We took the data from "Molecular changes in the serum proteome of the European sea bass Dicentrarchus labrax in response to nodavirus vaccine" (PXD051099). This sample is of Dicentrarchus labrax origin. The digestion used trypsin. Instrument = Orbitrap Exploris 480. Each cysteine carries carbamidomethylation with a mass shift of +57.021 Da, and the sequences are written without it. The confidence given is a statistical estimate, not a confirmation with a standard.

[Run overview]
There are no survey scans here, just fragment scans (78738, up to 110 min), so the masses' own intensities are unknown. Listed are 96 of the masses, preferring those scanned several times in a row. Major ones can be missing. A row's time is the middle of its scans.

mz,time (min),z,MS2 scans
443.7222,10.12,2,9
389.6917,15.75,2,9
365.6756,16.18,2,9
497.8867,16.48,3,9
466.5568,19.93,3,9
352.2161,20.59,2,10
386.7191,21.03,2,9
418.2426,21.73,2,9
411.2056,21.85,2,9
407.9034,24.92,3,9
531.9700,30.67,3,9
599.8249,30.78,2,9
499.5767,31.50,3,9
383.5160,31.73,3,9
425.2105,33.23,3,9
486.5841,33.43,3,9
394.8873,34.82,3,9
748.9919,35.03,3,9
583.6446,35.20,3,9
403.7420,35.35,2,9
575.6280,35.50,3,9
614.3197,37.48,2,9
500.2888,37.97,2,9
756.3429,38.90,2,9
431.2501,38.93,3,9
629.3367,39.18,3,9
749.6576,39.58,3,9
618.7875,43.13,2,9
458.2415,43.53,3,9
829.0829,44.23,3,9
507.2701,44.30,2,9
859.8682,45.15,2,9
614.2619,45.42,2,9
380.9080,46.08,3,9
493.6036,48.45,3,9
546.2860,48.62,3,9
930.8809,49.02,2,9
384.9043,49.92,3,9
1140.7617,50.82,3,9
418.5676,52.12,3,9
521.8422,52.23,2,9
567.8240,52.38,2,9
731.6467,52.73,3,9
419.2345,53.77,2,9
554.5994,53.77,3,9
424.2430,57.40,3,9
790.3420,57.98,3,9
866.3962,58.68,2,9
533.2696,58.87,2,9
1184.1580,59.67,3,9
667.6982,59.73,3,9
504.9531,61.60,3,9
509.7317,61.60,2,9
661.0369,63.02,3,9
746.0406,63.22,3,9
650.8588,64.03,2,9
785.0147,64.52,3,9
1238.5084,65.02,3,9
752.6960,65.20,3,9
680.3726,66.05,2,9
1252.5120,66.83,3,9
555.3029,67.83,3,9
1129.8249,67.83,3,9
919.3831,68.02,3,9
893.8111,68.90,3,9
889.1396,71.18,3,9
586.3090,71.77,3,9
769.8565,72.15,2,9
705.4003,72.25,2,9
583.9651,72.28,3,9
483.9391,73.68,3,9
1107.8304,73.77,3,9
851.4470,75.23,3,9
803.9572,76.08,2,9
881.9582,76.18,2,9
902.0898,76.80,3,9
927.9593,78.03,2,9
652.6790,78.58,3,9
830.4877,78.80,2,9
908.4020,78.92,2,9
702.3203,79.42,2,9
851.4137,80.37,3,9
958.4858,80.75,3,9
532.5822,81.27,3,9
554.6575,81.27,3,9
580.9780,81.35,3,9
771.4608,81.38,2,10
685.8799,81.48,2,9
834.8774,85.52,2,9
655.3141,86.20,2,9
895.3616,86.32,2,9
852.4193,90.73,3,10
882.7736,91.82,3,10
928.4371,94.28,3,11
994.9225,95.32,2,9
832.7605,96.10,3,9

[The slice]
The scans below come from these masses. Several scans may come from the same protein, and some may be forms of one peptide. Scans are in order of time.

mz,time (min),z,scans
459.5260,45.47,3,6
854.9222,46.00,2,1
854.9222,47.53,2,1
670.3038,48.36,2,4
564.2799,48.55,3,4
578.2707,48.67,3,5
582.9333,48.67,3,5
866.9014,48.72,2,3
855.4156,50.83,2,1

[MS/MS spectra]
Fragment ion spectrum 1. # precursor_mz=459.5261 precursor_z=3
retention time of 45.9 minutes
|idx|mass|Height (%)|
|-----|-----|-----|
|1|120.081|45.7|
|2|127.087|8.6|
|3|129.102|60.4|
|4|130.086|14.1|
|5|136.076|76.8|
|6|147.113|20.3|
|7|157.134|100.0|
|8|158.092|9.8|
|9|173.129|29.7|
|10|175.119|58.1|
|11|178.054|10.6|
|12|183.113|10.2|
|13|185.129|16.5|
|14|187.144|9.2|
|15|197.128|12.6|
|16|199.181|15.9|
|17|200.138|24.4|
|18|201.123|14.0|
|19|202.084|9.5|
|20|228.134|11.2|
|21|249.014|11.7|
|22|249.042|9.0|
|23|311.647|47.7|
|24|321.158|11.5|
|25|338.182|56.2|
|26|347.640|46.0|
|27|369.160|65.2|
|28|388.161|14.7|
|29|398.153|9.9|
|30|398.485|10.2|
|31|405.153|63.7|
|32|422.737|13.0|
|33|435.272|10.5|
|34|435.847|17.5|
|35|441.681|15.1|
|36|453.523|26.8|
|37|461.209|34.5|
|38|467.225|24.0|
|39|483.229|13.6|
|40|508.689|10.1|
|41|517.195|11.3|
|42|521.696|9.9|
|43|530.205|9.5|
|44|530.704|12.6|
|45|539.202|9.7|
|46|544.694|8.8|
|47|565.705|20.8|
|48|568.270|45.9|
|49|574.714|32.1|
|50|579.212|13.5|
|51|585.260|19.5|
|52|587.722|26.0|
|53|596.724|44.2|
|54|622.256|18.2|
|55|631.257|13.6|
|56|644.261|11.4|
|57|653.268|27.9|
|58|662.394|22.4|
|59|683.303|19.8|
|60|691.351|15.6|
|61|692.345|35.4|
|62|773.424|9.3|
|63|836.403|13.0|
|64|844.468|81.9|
Peptide call: ALDQLDDTEYR plus a calcium ion in place of two protons (+37.947 Da), site not determined
Posterior probability: 90%
Annotated peaks:
* 136.076 = immonium Y
* 157.134 = a2
* 158.092 = y1-NH3
* 175.119 = y1
* 185.129 = b2
* 321.158 = y2-NH3
* 338.182 = y2
* 398.153 = y9 3+
* 398.485 = y9 3+ isotope
* 435.847 = y10 3+
* 453.523 = parent-H2O 3+
* 467.225 = y3
* 530.205 = y8-H2O 2+
* 530.704 = y8-NH3 2+
* 568.270 = y4
* 587.722 = y9-H2O 2+
* 596.724 = y9 2+
* 644.261 = y10-H2O 2+
* 653.268 = y10 2+
* 683.303 = y5

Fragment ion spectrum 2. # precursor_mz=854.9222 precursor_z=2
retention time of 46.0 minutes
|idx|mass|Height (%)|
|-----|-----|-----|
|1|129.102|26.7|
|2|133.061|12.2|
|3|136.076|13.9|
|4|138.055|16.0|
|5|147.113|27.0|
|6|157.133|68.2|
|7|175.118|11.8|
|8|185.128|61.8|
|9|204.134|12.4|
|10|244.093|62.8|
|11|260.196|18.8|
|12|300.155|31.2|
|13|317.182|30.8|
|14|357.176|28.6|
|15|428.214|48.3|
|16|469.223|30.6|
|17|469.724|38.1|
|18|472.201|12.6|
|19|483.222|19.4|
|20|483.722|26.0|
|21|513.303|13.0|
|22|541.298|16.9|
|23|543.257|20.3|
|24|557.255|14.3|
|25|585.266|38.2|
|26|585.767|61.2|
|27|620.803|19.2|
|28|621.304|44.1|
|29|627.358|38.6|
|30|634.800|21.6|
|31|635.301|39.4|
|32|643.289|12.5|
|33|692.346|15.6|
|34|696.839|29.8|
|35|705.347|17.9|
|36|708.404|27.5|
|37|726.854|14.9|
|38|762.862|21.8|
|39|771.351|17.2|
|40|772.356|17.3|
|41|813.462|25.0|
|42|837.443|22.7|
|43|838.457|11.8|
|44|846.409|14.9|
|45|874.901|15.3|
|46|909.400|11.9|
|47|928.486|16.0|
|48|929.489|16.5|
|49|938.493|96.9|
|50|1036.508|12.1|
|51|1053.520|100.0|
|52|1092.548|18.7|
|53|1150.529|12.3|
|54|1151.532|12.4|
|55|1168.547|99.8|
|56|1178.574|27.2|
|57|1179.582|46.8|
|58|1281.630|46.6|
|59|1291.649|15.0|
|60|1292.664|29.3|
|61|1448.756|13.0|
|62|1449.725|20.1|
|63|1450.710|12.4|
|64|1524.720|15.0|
Peptide call: ALDQLDDTEYRELK
Posterior probability: 99%
Annotated peaks:
* 129.102 = y1-H2O
* 136.076 = immonium Y
* 147.113 = y1
* 157.133 = a2
* 185.128 = b2
* 244.093 = int(DQ)
* 260.196 = y2
* 300.155 = b3
* 357.176 = int(LDQ)
* 428.214 = b4
* 472.201 = int(DQLD)
* 513.303 = a5
* 541.298 = b5
* 696.839 = y11-NH3 2+
* 705.347 = y11 2+
* 708.404 = y5
* 762.862 = y12 2+
* 771.351 = b7
* 772.356 = b7 isotope
* 837.443 = y6
* 846.409 = parent-NH3 2+
* 938.493 = y7
* 1053.520 = y8
* 1150.529 = y9-H2O
* 1151.532 = y9-H2O isotope
* 1168.547 = y9
* 1281.630 = y10
* 1524.720 = y12
Probable second peptide in the scan: GREYHQGHFGVISYDSVPQINR, charge 3, m/z 853.75; its peaks: y1 175.118, y5 627.358, b5 643.289, y7 813.462, y8 928.486, y10 1178.574

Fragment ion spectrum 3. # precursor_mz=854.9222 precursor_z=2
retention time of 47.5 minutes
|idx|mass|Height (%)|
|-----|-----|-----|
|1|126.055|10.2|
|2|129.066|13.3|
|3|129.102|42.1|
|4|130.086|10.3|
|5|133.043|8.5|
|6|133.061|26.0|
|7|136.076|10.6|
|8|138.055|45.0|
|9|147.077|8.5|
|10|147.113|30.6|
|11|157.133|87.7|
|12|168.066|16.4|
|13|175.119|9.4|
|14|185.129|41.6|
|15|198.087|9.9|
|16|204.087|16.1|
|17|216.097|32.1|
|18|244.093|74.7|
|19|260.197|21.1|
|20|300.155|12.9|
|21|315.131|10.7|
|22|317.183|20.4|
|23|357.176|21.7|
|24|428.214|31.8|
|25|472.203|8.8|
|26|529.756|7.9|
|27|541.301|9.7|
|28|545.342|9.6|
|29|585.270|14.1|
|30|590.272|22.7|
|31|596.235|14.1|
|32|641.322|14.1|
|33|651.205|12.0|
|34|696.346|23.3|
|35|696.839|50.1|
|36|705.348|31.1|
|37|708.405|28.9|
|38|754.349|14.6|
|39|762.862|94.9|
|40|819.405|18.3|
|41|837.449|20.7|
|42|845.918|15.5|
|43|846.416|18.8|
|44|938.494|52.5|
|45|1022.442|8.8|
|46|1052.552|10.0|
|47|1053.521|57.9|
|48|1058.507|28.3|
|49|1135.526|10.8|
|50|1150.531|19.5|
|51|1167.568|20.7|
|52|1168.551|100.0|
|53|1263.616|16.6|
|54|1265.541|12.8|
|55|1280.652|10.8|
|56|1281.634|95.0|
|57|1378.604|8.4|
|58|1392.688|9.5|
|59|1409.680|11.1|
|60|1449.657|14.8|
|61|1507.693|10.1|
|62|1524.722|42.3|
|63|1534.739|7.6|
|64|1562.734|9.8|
Same precursor as scan 2, but 2 min later. The peaks in common include that scan's y6, y7, y8, y9, y10, y11 2+, y12 and y12 2+.
Peptide call: ALDQLDDTEYRELK
Posterior probability: 99%
Annotated peaks:
* 129.102 = y1-H2O
* 130.086 = y1-NH3
* 136.076 = immonium Y
* 147.113 = y1
* 157.133 = a2
* 185.129 = b2
* 216.097 = int(DQ-CO)
* 244.093 = int(DQ)
* 260.197 = y2
* 300.155 = b3
* 357.176 = int(LDQ)
* 428.214 = b4
* 472.203 = int(DQLD)
* 541.301 = b5
* 545.342 = y4
* 641.322 = y10 2+
* 696.346 = y11-H2O 2+
* 696.839 = y11-NH3 2+
* 705.348 = y11 2+
* 708.405 = y5
* 754.349 = y12-NH3 2+
* 762.862 = y12 2+
* 819.405 = y13 2+
* 837.449 = y6
* 845.918 = parent-H2O 2+
* 846.416 = parent-NH3 2+
* 938.494 = y7
* 1053.521 = y8
* 1150.531 = y9-H2O
* 1168.551 = y9
* 1263.616 = y10-H2O
* 1281.634 = y10
* 1409.680 = y11
* 1449.657 = b12
* 1507.693 = y12-NH3
* 1524.722 = y12
* 1534.739 = a13
* 1562.734 = b13

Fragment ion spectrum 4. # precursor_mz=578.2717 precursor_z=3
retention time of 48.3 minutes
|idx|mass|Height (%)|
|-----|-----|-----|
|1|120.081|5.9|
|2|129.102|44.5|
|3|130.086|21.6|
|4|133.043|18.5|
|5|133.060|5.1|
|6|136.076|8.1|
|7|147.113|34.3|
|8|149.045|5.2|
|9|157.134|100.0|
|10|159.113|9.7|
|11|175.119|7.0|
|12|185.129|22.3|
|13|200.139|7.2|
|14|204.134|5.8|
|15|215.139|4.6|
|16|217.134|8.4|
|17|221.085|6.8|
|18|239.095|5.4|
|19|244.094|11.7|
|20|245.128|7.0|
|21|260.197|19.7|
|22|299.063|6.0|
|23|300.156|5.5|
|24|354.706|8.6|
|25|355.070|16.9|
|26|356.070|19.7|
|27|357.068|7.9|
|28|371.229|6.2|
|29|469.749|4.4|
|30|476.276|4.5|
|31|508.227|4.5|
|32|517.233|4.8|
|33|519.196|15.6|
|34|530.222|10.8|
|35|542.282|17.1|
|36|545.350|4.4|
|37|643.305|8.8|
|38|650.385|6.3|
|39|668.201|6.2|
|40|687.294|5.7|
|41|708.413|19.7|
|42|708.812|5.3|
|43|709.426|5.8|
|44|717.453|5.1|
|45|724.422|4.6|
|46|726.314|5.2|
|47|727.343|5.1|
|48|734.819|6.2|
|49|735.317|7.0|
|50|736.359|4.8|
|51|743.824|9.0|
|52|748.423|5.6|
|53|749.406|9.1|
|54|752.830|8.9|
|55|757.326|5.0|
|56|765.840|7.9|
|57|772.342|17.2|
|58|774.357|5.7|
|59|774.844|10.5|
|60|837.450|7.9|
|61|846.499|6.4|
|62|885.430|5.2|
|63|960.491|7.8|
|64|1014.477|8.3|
Against scan 2, this peptide measures about 23.96 Da heavier. The peaks in common include that scan's b2, b3, y1, y2, y5 and y6. Moved by the same mass, divided by the ion's charge: scan 2's y12 2+ to 774.844.
Peptide call: ALDQLDDTEYRELK and an aluminium ion in place of three protons (+23.958 Da), position not fixed by the fragments
Posterior probability: 90%
Annotated peaks:
* 129.102 = y1-H2O
* 130.086 = y1-NH3
* 136.076 = immonium Y
* 147.113 = y1
* 157.134 = a2
* 185.129 = b2
* 244.094 = int(DQ)
* 260.197 = y2
* 300.156 = b3
* 354.706 = y5 2+
* 356.070 = int(D[Cation:Al]DT)
* 371.229 = y3-H2O
* 469.749 = y7 2+
* 708.413 = y5
* 708.812 = y11-NH3 2+
* 765.840 = y12-H2O 2+
* 774.844 = y12 2+
* 837.450 = y6

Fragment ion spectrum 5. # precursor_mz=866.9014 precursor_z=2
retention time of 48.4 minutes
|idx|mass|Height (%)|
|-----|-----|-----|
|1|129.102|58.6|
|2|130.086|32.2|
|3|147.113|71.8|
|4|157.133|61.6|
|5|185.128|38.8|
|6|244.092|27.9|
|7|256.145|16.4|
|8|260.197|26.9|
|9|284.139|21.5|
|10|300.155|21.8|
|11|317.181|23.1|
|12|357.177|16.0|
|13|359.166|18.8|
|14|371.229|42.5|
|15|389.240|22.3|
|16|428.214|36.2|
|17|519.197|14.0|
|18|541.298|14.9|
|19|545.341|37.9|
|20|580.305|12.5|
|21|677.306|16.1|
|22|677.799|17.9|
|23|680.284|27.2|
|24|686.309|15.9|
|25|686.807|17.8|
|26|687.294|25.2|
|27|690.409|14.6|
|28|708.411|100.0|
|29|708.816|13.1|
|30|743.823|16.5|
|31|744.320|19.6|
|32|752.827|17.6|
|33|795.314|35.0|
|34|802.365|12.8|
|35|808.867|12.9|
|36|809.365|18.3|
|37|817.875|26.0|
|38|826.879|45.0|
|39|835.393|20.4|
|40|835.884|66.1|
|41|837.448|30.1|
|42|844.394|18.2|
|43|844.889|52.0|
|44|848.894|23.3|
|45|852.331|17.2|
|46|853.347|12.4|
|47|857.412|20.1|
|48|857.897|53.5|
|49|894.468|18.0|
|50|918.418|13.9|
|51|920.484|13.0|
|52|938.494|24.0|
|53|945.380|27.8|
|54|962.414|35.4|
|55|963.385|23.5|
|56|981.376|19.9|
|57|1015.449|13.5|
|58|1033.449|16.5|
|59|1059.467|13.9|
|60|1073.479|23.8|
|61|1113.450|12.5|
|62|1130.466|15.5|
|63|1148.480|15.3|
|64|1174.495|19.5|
Same neutral mass as scan 4, at another charge and at about the same time. The peaks in common include scan 4's b2, b3, y1, y2, y5 and y6.
Peptide call: ALDQLDDTEYRELK with an aluminium ion in place of three protons (+23.958 Da); the site is not settled
Posterior probability: 90%
Annotated peaks:
* 129.102 = y1-H2O
* 130.086 = y1-NH3
* 147.113 = y1
* 157.133 = a2
* 185.128 = b2
* 244.092 = int(DQ)
* 260.197 = y2
* 300.155 = b3
* 357.177 = int(LDQ)
* 371.229 = y3-H2O
* 389.240 = y3
* 428.214 = b4
* 541.298 = b5
* 545.341 = y4
* 680.284 = b6
* 708.411 = y5
* 708.816 = y11-NH3 2+
* 795.314 = b7
* 837.448 = y6
* 857.897 = parent-H2O 2+
* 920.484 = y7-H2O
* 938.494 = y7
* 1174.495 = y9-H2O

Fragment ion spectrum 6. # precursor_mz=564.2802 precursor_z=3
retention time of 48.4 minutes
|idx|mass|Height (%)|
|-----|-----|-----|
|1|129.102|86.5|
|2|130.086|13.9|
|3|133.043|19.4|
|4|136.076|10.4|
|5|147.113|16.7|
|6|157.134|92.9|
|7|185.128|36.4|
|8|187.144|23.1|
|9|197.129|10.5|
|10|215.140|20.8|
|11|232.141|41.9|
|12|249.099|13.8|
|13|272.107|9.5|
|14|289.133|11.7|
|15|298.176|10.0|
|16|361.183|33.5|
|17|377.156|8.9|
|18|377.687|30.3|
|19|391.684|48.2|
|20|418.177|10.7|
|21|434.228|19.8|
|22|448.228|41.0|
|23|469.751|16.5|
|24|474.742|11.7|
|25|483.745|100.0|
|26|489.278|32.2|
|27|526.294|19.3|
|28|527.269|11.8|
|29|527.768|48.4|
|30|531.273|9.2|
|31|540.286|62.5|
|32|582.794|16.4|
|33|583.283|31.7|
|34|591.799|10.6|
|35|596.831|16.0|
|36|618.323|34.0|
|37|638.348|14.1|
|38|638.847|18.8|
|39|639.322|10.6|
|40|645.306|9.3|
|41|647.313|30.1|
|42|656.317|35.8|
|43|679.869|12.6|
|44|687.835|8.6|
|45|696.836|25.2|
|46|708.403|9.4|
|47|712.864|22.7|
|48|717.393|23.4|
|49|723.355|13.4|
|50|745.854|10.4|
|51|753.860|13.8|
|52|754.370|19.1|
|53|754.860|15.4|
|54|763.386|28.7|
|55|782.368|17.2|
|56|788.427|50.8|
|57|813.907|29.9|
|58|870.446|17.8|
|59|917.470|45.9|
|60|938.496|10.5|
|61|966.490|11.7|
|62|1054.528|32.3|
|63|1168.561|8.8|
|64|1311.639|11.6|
Peptide call: ALD[Dehydrated]QLDDTEYRELK
Posterior probability: 30%
Lower-ranked matches: ALDQLD[Dehydrated]DTEYRELK (prob. 5%)
These differ only in where the modification sits.
Annotated peaks for the leading candidate:
* 129.102 = y1-H2O
* 130.086 = y1-NH3
* 136.076 = immonium Y
* 147.113 = y1
* 157.134 = a2
* 185.128 = b2
* 469.751 = y7 2+
* 527.269 = y8 2+
* 696.836 = y11-NH3 2+
* 708.403 = y5
* 753.860 = y12 2+
* 938.496 = y7
* 1168.561 = y9

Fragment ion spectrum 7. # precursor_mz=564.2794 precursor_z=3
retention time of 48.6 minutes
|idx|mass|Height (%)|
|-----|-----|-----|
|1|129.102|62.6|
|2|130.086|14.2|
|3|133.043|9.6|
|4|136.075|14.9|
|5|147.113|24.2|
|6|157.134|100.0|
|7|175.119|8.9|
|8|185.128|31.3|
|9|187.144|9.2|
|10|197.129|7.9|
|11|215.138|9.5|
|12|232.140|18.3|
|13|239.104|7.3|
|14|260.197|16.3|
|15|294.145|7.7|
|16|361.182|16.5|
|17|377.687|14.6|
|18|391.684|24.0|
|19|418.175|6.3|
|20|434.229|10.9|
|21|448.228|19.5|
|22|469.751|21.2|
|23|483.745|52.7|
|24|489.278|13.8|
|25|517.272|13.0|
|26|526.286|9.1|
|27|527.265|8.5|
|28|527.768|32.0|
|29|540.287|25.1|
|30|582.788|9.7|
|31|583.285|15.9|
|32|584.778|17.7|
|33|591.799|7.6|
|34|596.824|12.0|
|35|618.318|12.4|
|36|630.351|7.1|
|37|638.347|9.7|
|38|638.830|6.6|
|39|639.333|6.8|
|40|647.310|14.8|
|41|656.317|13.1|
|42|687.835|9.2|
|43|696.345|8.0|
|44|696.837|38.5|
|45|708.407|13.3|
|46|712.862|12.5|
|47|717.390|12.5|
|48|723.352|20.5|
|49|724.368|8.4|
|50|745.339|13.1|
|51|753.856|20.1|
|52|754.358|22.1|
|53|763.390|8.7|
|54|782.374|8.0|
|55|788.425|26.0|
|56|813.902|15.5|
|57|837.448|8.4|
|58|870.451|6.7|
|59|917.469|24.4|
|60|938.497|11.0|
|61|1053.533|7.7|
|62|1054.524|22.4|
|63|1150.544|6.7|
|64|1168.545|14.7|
Peptide call: unknown

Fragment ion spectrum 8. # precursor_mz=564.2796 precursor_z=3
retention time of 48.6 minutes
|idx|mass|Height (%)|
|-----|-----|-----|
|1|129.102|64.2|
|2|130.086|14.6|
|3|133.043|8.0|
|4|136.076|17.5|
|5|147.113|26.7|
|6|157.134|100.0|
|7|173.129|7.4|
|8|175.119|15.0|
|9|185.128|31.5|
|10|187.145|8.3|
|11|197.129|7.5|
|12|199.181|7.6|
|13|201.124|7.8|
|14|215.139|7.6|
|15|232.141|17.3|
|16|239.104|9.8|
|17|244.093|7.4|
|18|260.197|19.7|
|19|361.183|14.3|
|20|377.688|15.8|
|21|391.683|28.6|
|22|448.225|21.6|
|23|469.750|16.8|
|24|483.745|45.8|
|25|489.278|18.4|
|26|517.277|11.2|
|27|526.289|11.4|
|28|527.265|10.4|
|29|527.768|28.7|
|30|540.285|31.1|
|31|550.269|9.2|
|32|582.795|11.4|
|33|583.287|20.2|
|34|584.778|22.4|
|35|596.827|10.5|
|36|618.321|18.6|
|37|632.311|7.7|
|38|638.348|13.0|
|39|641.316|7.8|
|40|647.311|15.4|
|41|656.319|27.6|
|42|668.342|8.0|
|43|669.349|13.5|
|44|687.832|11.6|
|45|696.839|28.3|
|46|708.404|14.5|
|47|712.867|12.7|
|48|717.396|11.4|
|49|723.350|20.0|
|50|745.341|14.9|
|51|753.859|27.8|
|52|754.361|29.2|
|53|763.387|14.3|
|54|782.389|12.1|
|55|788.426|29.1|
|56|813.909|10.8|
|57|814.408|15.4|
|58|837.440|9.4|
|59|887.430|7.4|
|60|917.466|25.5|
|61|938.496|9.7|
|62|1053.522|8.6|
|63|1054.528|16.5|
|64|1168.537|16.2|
Peptide call: no reliable match

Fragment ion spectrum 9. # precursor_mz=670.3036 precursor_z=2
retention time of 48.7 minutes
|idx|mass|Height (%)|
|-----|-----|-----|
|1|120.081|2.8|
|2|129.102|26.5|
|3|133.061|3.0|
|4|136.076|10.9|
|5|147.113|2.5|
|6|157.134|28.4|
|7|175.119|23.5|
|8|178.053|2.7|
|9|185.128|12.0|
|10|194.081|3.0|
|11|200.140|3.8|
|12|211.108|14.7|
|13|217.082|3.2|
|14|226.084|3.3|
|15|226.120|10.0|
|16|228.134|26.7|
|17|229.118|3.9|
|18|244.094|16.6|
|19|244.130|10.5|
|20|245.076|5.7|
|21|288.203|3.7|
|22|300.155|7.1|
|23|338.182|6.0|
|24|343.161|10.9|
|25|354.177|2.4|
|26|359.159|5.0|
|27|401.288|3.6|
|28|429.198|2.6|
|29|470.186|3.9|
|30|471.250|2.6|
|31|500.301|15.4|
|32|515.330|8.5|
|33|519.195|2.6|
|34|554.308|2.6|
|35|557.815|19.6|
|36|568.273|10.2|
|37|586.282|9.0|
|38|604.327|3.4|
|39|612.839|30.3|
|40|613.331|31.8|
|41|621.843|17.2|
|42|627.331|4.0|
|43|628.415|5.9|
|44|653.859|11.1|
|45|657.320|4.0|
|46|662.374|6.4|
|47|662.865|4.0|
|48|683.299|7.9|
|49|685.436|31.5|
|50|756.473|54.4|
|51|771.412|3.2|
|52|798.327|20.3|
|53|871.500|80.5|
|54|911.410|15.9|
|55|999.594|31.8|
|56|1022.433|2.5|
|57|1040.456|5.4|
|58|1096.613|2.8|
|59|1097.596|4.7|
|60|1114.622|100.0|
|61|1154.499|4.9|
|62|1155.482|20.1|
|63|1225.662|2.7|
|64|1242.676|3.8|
Relative to scan 1, the neutral mass is about 36.96 Da lighter. Shared peaks include scan 1's b2, y1, y2, y4 and y5.
Peptide call: ALDQ[Deamidated]LDDTEYR
Posterior probability: 99%
Annotated peaks:
* 136.076 = immonium Y
* 157.134 = a2
* 175.119 = y1
* 185.128 = b2
* 300.155 = b3
* 338.182 = y2
* 429.198 = b4
* 568.273 = y4
* 683.299 = y5
* 798.327 = y6
* 911.410 = y7
* 1040.456 = y8
* 1155.482 = y9

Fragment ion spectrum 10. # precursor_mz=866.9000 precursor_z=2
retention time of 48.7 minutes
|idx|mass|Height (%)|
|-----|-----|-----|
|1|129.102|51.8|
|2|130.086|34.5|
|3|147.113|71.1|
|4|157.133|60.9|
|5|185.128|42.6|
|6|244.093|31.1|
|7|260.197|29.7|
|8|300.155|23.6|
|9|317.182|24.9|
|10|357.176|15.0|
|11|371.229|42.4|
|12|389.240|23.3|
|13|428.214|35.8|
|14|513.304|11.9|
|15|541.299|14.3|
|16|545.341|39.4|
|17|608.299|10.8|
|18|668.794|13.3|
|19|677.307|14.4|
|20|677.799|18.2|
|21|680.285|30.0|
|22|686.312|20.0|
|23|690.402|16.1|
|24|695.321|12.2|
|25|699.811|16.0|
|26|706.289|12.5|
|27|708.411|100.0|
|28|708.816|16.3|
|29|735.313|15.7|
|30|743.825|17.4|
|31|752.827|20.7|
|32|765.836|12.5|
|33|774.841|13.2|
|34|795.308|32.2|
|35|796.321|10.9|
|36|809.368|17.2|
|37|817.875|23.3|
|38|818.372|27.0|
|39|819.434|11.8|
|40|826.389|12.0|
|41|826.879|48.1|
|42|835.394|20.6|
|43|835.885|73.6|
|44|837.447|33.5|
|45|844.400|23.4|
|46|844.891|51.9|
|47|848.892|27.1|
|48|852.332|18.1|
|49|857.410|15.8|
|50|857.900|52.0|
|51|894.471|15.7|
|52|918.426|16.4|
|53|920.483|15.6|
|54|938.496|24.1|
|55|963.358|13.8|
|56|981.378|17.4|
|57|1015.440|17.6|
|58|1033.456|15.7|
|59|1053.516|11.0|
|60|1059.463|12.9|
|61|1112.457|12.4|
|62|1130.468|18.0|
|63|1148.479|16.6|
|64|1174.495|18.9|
Same precursor as scan 5 and at about the same time. Recurring here: that scan's b7, y1, y2, y3, y4, y5, y6 and y7.
Peptide call: ALDQLDDTEYRELK + an aluminium ion in place of three protons (+23.958 Da) (site open)
Posterior probability: 90%
Annotated peaks:
* 129.102 = y1-H2O
* 130.086 = y1-NH3
* 147.113 = y1
* 157.133 = a2
* 185.128 = b2
* 244.093 = int(DQ)
* 260.197 = y2
* 300.155 = b3
* 357.176 = int(LDQ)
* 371.229 = y3-H2O
* 389.240 = y3
* 428.214 = b4
* 513.304 = a5
* 541.299 = b5
* 545.341 = y4
* 680.285 = b6
* 708.411 = y5
* 708.816 = y11-NH3 2+
* 765.836 = y12-H2O 2+
* 774.841 = y12 2+
* 795.308 = b7
* 819.434 = y6-H2O
* 837.447 = y6
* 857.900 = parent-H2O 2+
* 920.483 = y7-H2O
* 938.496 = y7
* 1053.516 = y8
* 1174.495 = y9-H2O

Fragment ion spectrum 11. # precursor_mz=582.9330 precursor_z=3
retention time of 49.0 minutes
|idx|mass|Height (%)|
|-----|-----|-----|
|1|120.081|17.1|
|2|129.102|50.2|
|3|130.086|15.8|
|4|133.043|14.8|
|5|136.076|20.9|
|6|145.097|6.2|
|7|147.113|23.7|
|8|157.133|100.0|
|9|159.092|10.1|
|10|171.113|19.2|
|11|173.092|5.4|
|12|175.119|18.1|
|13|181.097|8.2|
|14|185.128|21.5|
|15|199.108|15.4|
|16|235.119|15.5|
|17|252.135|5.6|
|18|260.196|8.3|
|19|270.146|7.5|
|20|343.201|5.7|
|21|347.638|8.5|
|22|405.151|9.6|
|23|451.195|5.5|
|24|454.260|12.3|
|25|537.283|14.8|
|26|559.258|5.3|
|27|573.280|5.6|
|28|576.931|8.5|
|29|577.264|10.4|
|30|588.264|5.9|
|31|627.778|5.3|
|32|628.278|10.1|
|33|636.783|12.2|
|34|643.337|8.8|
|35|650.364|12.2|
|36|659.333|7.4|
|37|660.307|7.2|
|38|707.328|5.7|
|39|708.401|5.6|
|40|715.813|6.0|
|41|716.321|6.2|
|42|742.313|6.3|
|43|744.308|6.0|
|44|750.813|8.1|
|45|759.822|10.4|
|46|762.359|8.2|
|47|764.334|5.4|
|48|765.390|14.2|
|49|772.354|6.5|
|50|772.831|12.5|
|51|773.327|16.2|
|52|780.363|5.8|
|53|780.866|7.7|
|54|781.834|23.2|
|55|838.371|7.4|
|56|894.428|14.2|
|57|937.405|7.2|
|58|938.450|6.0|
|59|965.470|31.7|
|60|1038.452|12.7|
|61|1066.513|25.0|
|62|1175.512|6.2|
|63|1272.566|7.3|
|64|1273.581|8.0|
Peptide call: ALDQLDDTEYRELK plus a calcium ion in place of two protons (+37.947 Da), site not determined
Posterior probability: 40%
Annotated peaks:
* 129.102 = y1-H2O
* 130.086 = y1-NH3
* 136.076 = immonium Y
* 147.113 = y1
* 157.133 = a2
* 185.128 = b2
* 260.196 = y2
* 576.931 = parent-H2O 3+
* 577.264 = parent-NH3 3+
* 708.401 = y5
* 715.813 = y11-NH3 2+
* 744.308 = b12 2+
* 772.831 = y12-H2O 2+
* 773.327 = y12-NH3 2+
* 781.834 = y12 2+
* 838.371 = y13 2+

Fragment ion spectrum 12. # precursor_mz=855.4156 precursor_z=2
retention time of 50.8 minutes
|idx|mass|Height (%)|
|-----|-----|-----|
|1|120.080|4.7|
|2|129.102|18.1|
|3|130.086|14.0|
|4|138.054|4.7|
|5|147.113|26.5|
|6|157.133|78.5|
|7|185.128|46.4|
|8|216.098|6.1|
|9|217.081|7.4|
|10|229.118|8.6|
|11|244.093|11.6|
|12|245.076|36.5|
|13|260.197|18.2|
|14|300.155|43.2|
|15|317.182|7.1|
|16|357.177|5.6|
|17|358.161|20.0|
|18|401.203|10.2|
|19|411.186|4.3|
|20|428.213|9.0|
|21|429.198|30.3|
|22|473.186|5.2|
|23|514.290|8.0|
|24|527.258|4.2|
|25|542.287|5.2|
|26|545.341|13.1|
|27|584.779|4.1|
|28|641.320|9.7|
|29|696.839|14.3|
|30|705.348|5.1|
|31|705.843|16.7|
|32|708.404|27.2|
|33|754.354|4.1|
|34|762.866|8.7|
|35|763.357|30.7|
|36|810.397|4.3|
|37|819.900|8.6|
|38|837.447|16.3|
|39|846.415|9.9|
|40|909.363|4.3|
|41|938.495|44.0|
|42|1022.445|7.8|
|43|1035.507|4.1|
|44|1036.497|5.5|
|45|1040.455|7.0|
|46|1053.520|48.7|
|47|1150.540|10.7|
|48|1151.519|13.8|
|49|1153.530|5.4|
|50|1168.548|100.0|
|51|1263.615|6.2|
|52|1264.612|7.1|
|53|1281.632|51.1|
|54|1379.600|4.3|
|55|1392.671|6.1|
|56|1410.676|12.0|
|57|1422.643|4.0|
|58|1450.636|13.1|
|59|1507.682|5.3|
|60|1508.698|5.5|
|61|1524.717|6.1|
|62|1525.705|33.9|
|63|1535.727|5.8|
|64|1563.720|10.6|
Compared with scan 2, the neutral mass is about 0.99 Da heavier. Shared peaks include that scan's y1, y2, y5, y6, y7, y8, y9 and y10. Shifted by that mass, divided by the ion's charge: scan 2's b4 to 429.198, b5 to 542.287, y11 2+ to 705.843, y12 to 1525.705, y12 2+ to 763.357.
Peptide call: ALDQ[Deamidated]LDDTEYRELK
Posterior probability: 99%
Annotated peaks:
* 129.102 = y1-H2O
* 130.086 = y1-NH3
* 147.113 = y1
* 157.133 = a2
* 185.128 = b2
* 217.081 = int(DT)
* 229.118 = int(LD)
* 245.076 = int(DQ[Deamidated])
* 260.197 = y2
* 300.155 = b3
* 358.161 = int(LDQ[Deamidated])
* 401.203 = a4
* 411.186 = b4-H2O
* 429.198 = b4
* 473.186 = int(DQ[Deamidated]LD)
* 514.290 = a5
* 542.287 = b5
* 545.341 = y4
* 584.779 = y9 2+
* 641.320 = y10 2+
* 696.839 = y11-H2O 2+
* 705.843 = y11 2+
* 708.404 = y5
* 754.354 = y12-H2O 2+
* 763.357 = y12 2+
* 819.900 = y13 2+
* 837.447 = y6
* 846.415 = parent-H2O 2+
* 938.495 = y7
* 1035.507 = y8-H2O
* 1036.497 = y8-NH3
* 1053.520 = y8
* 1150.540 = y9-H2O
* 1151.519 = y9-NH3
* 1168.548 = y9
* 1263.615 = y10-H2O
* 1264.612 = y10-NH3
* 1281.632 = y10
* 1392.671 = y11-H2O
* 1410.676 = y11
* 1422.643 = a12
* 1450.636 = b12
* 1507.682 = y12-H2O
* 1508.698 = y12-H2O isotope
* 1525.705 = y12
* 1535.727 = a13
* 1563.720 = b13

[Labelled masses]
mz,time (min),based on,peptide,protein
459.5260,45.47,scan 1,ALDQLDDTEYR with a calcium ion in place of two protons (+37.947 Da) (unlocalised),Apolipoprotein A-I (A0A8P4GDQ8)
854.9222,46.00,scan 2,ALDQLDDTEYRELK,Apolipoprotein A-I (A0A8P4GDQ8)
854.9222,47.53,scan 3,ALDQLDDTEYRELK,Apolipoprotein A-I (A0A8P4GDQ8)
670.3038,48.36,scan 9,ALDQ[Deamidated]LDDTEYR,Apolipoprotein A-I (A0A8P4GDQ8)
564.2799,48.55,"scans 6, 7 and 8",ALD[Dehydrated]QLDDTEYRELK (only a guess),"Apolipoprotein A-I (A0A8P4GDQ8), if the peptide is right"
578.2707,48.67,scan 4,ALDQLDDTEYRELK + an aluminium ion in place of three protons (+23.958 Da) (site open),Apolipoprotein A-I (A0A8P4GDQ8)
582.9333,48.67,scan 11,ALDQLDDTEYRELK + a calcium ion in place of two protons (+37.947 Da) (site open) (only a guess),"Apolipoprotein A-I (A0A8P4GDQ8), if the peptide is right"
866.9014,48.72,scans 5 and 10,ALDQLDDTEYRELK with an aluminium ion in place of three protons (+23.958 Da) (unlocalised),Apolipoprotein A-I (A0A8P4GDQ8)
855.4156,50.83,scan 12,ALDQ[Deamidated]LDDTEYRELK,Apolipoprotein A-I (A0A8P4GDQ8)

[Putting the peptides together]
- Scans 1, 2, 3, 4, 5, 9, 10 and 12: 2 peptides of Apolipoprotein A-I (LOC127362115, A0A8P4GDQ8). These scans cover residues 50-63 of its 263 residues. Scans 6 and 11 may belong here too.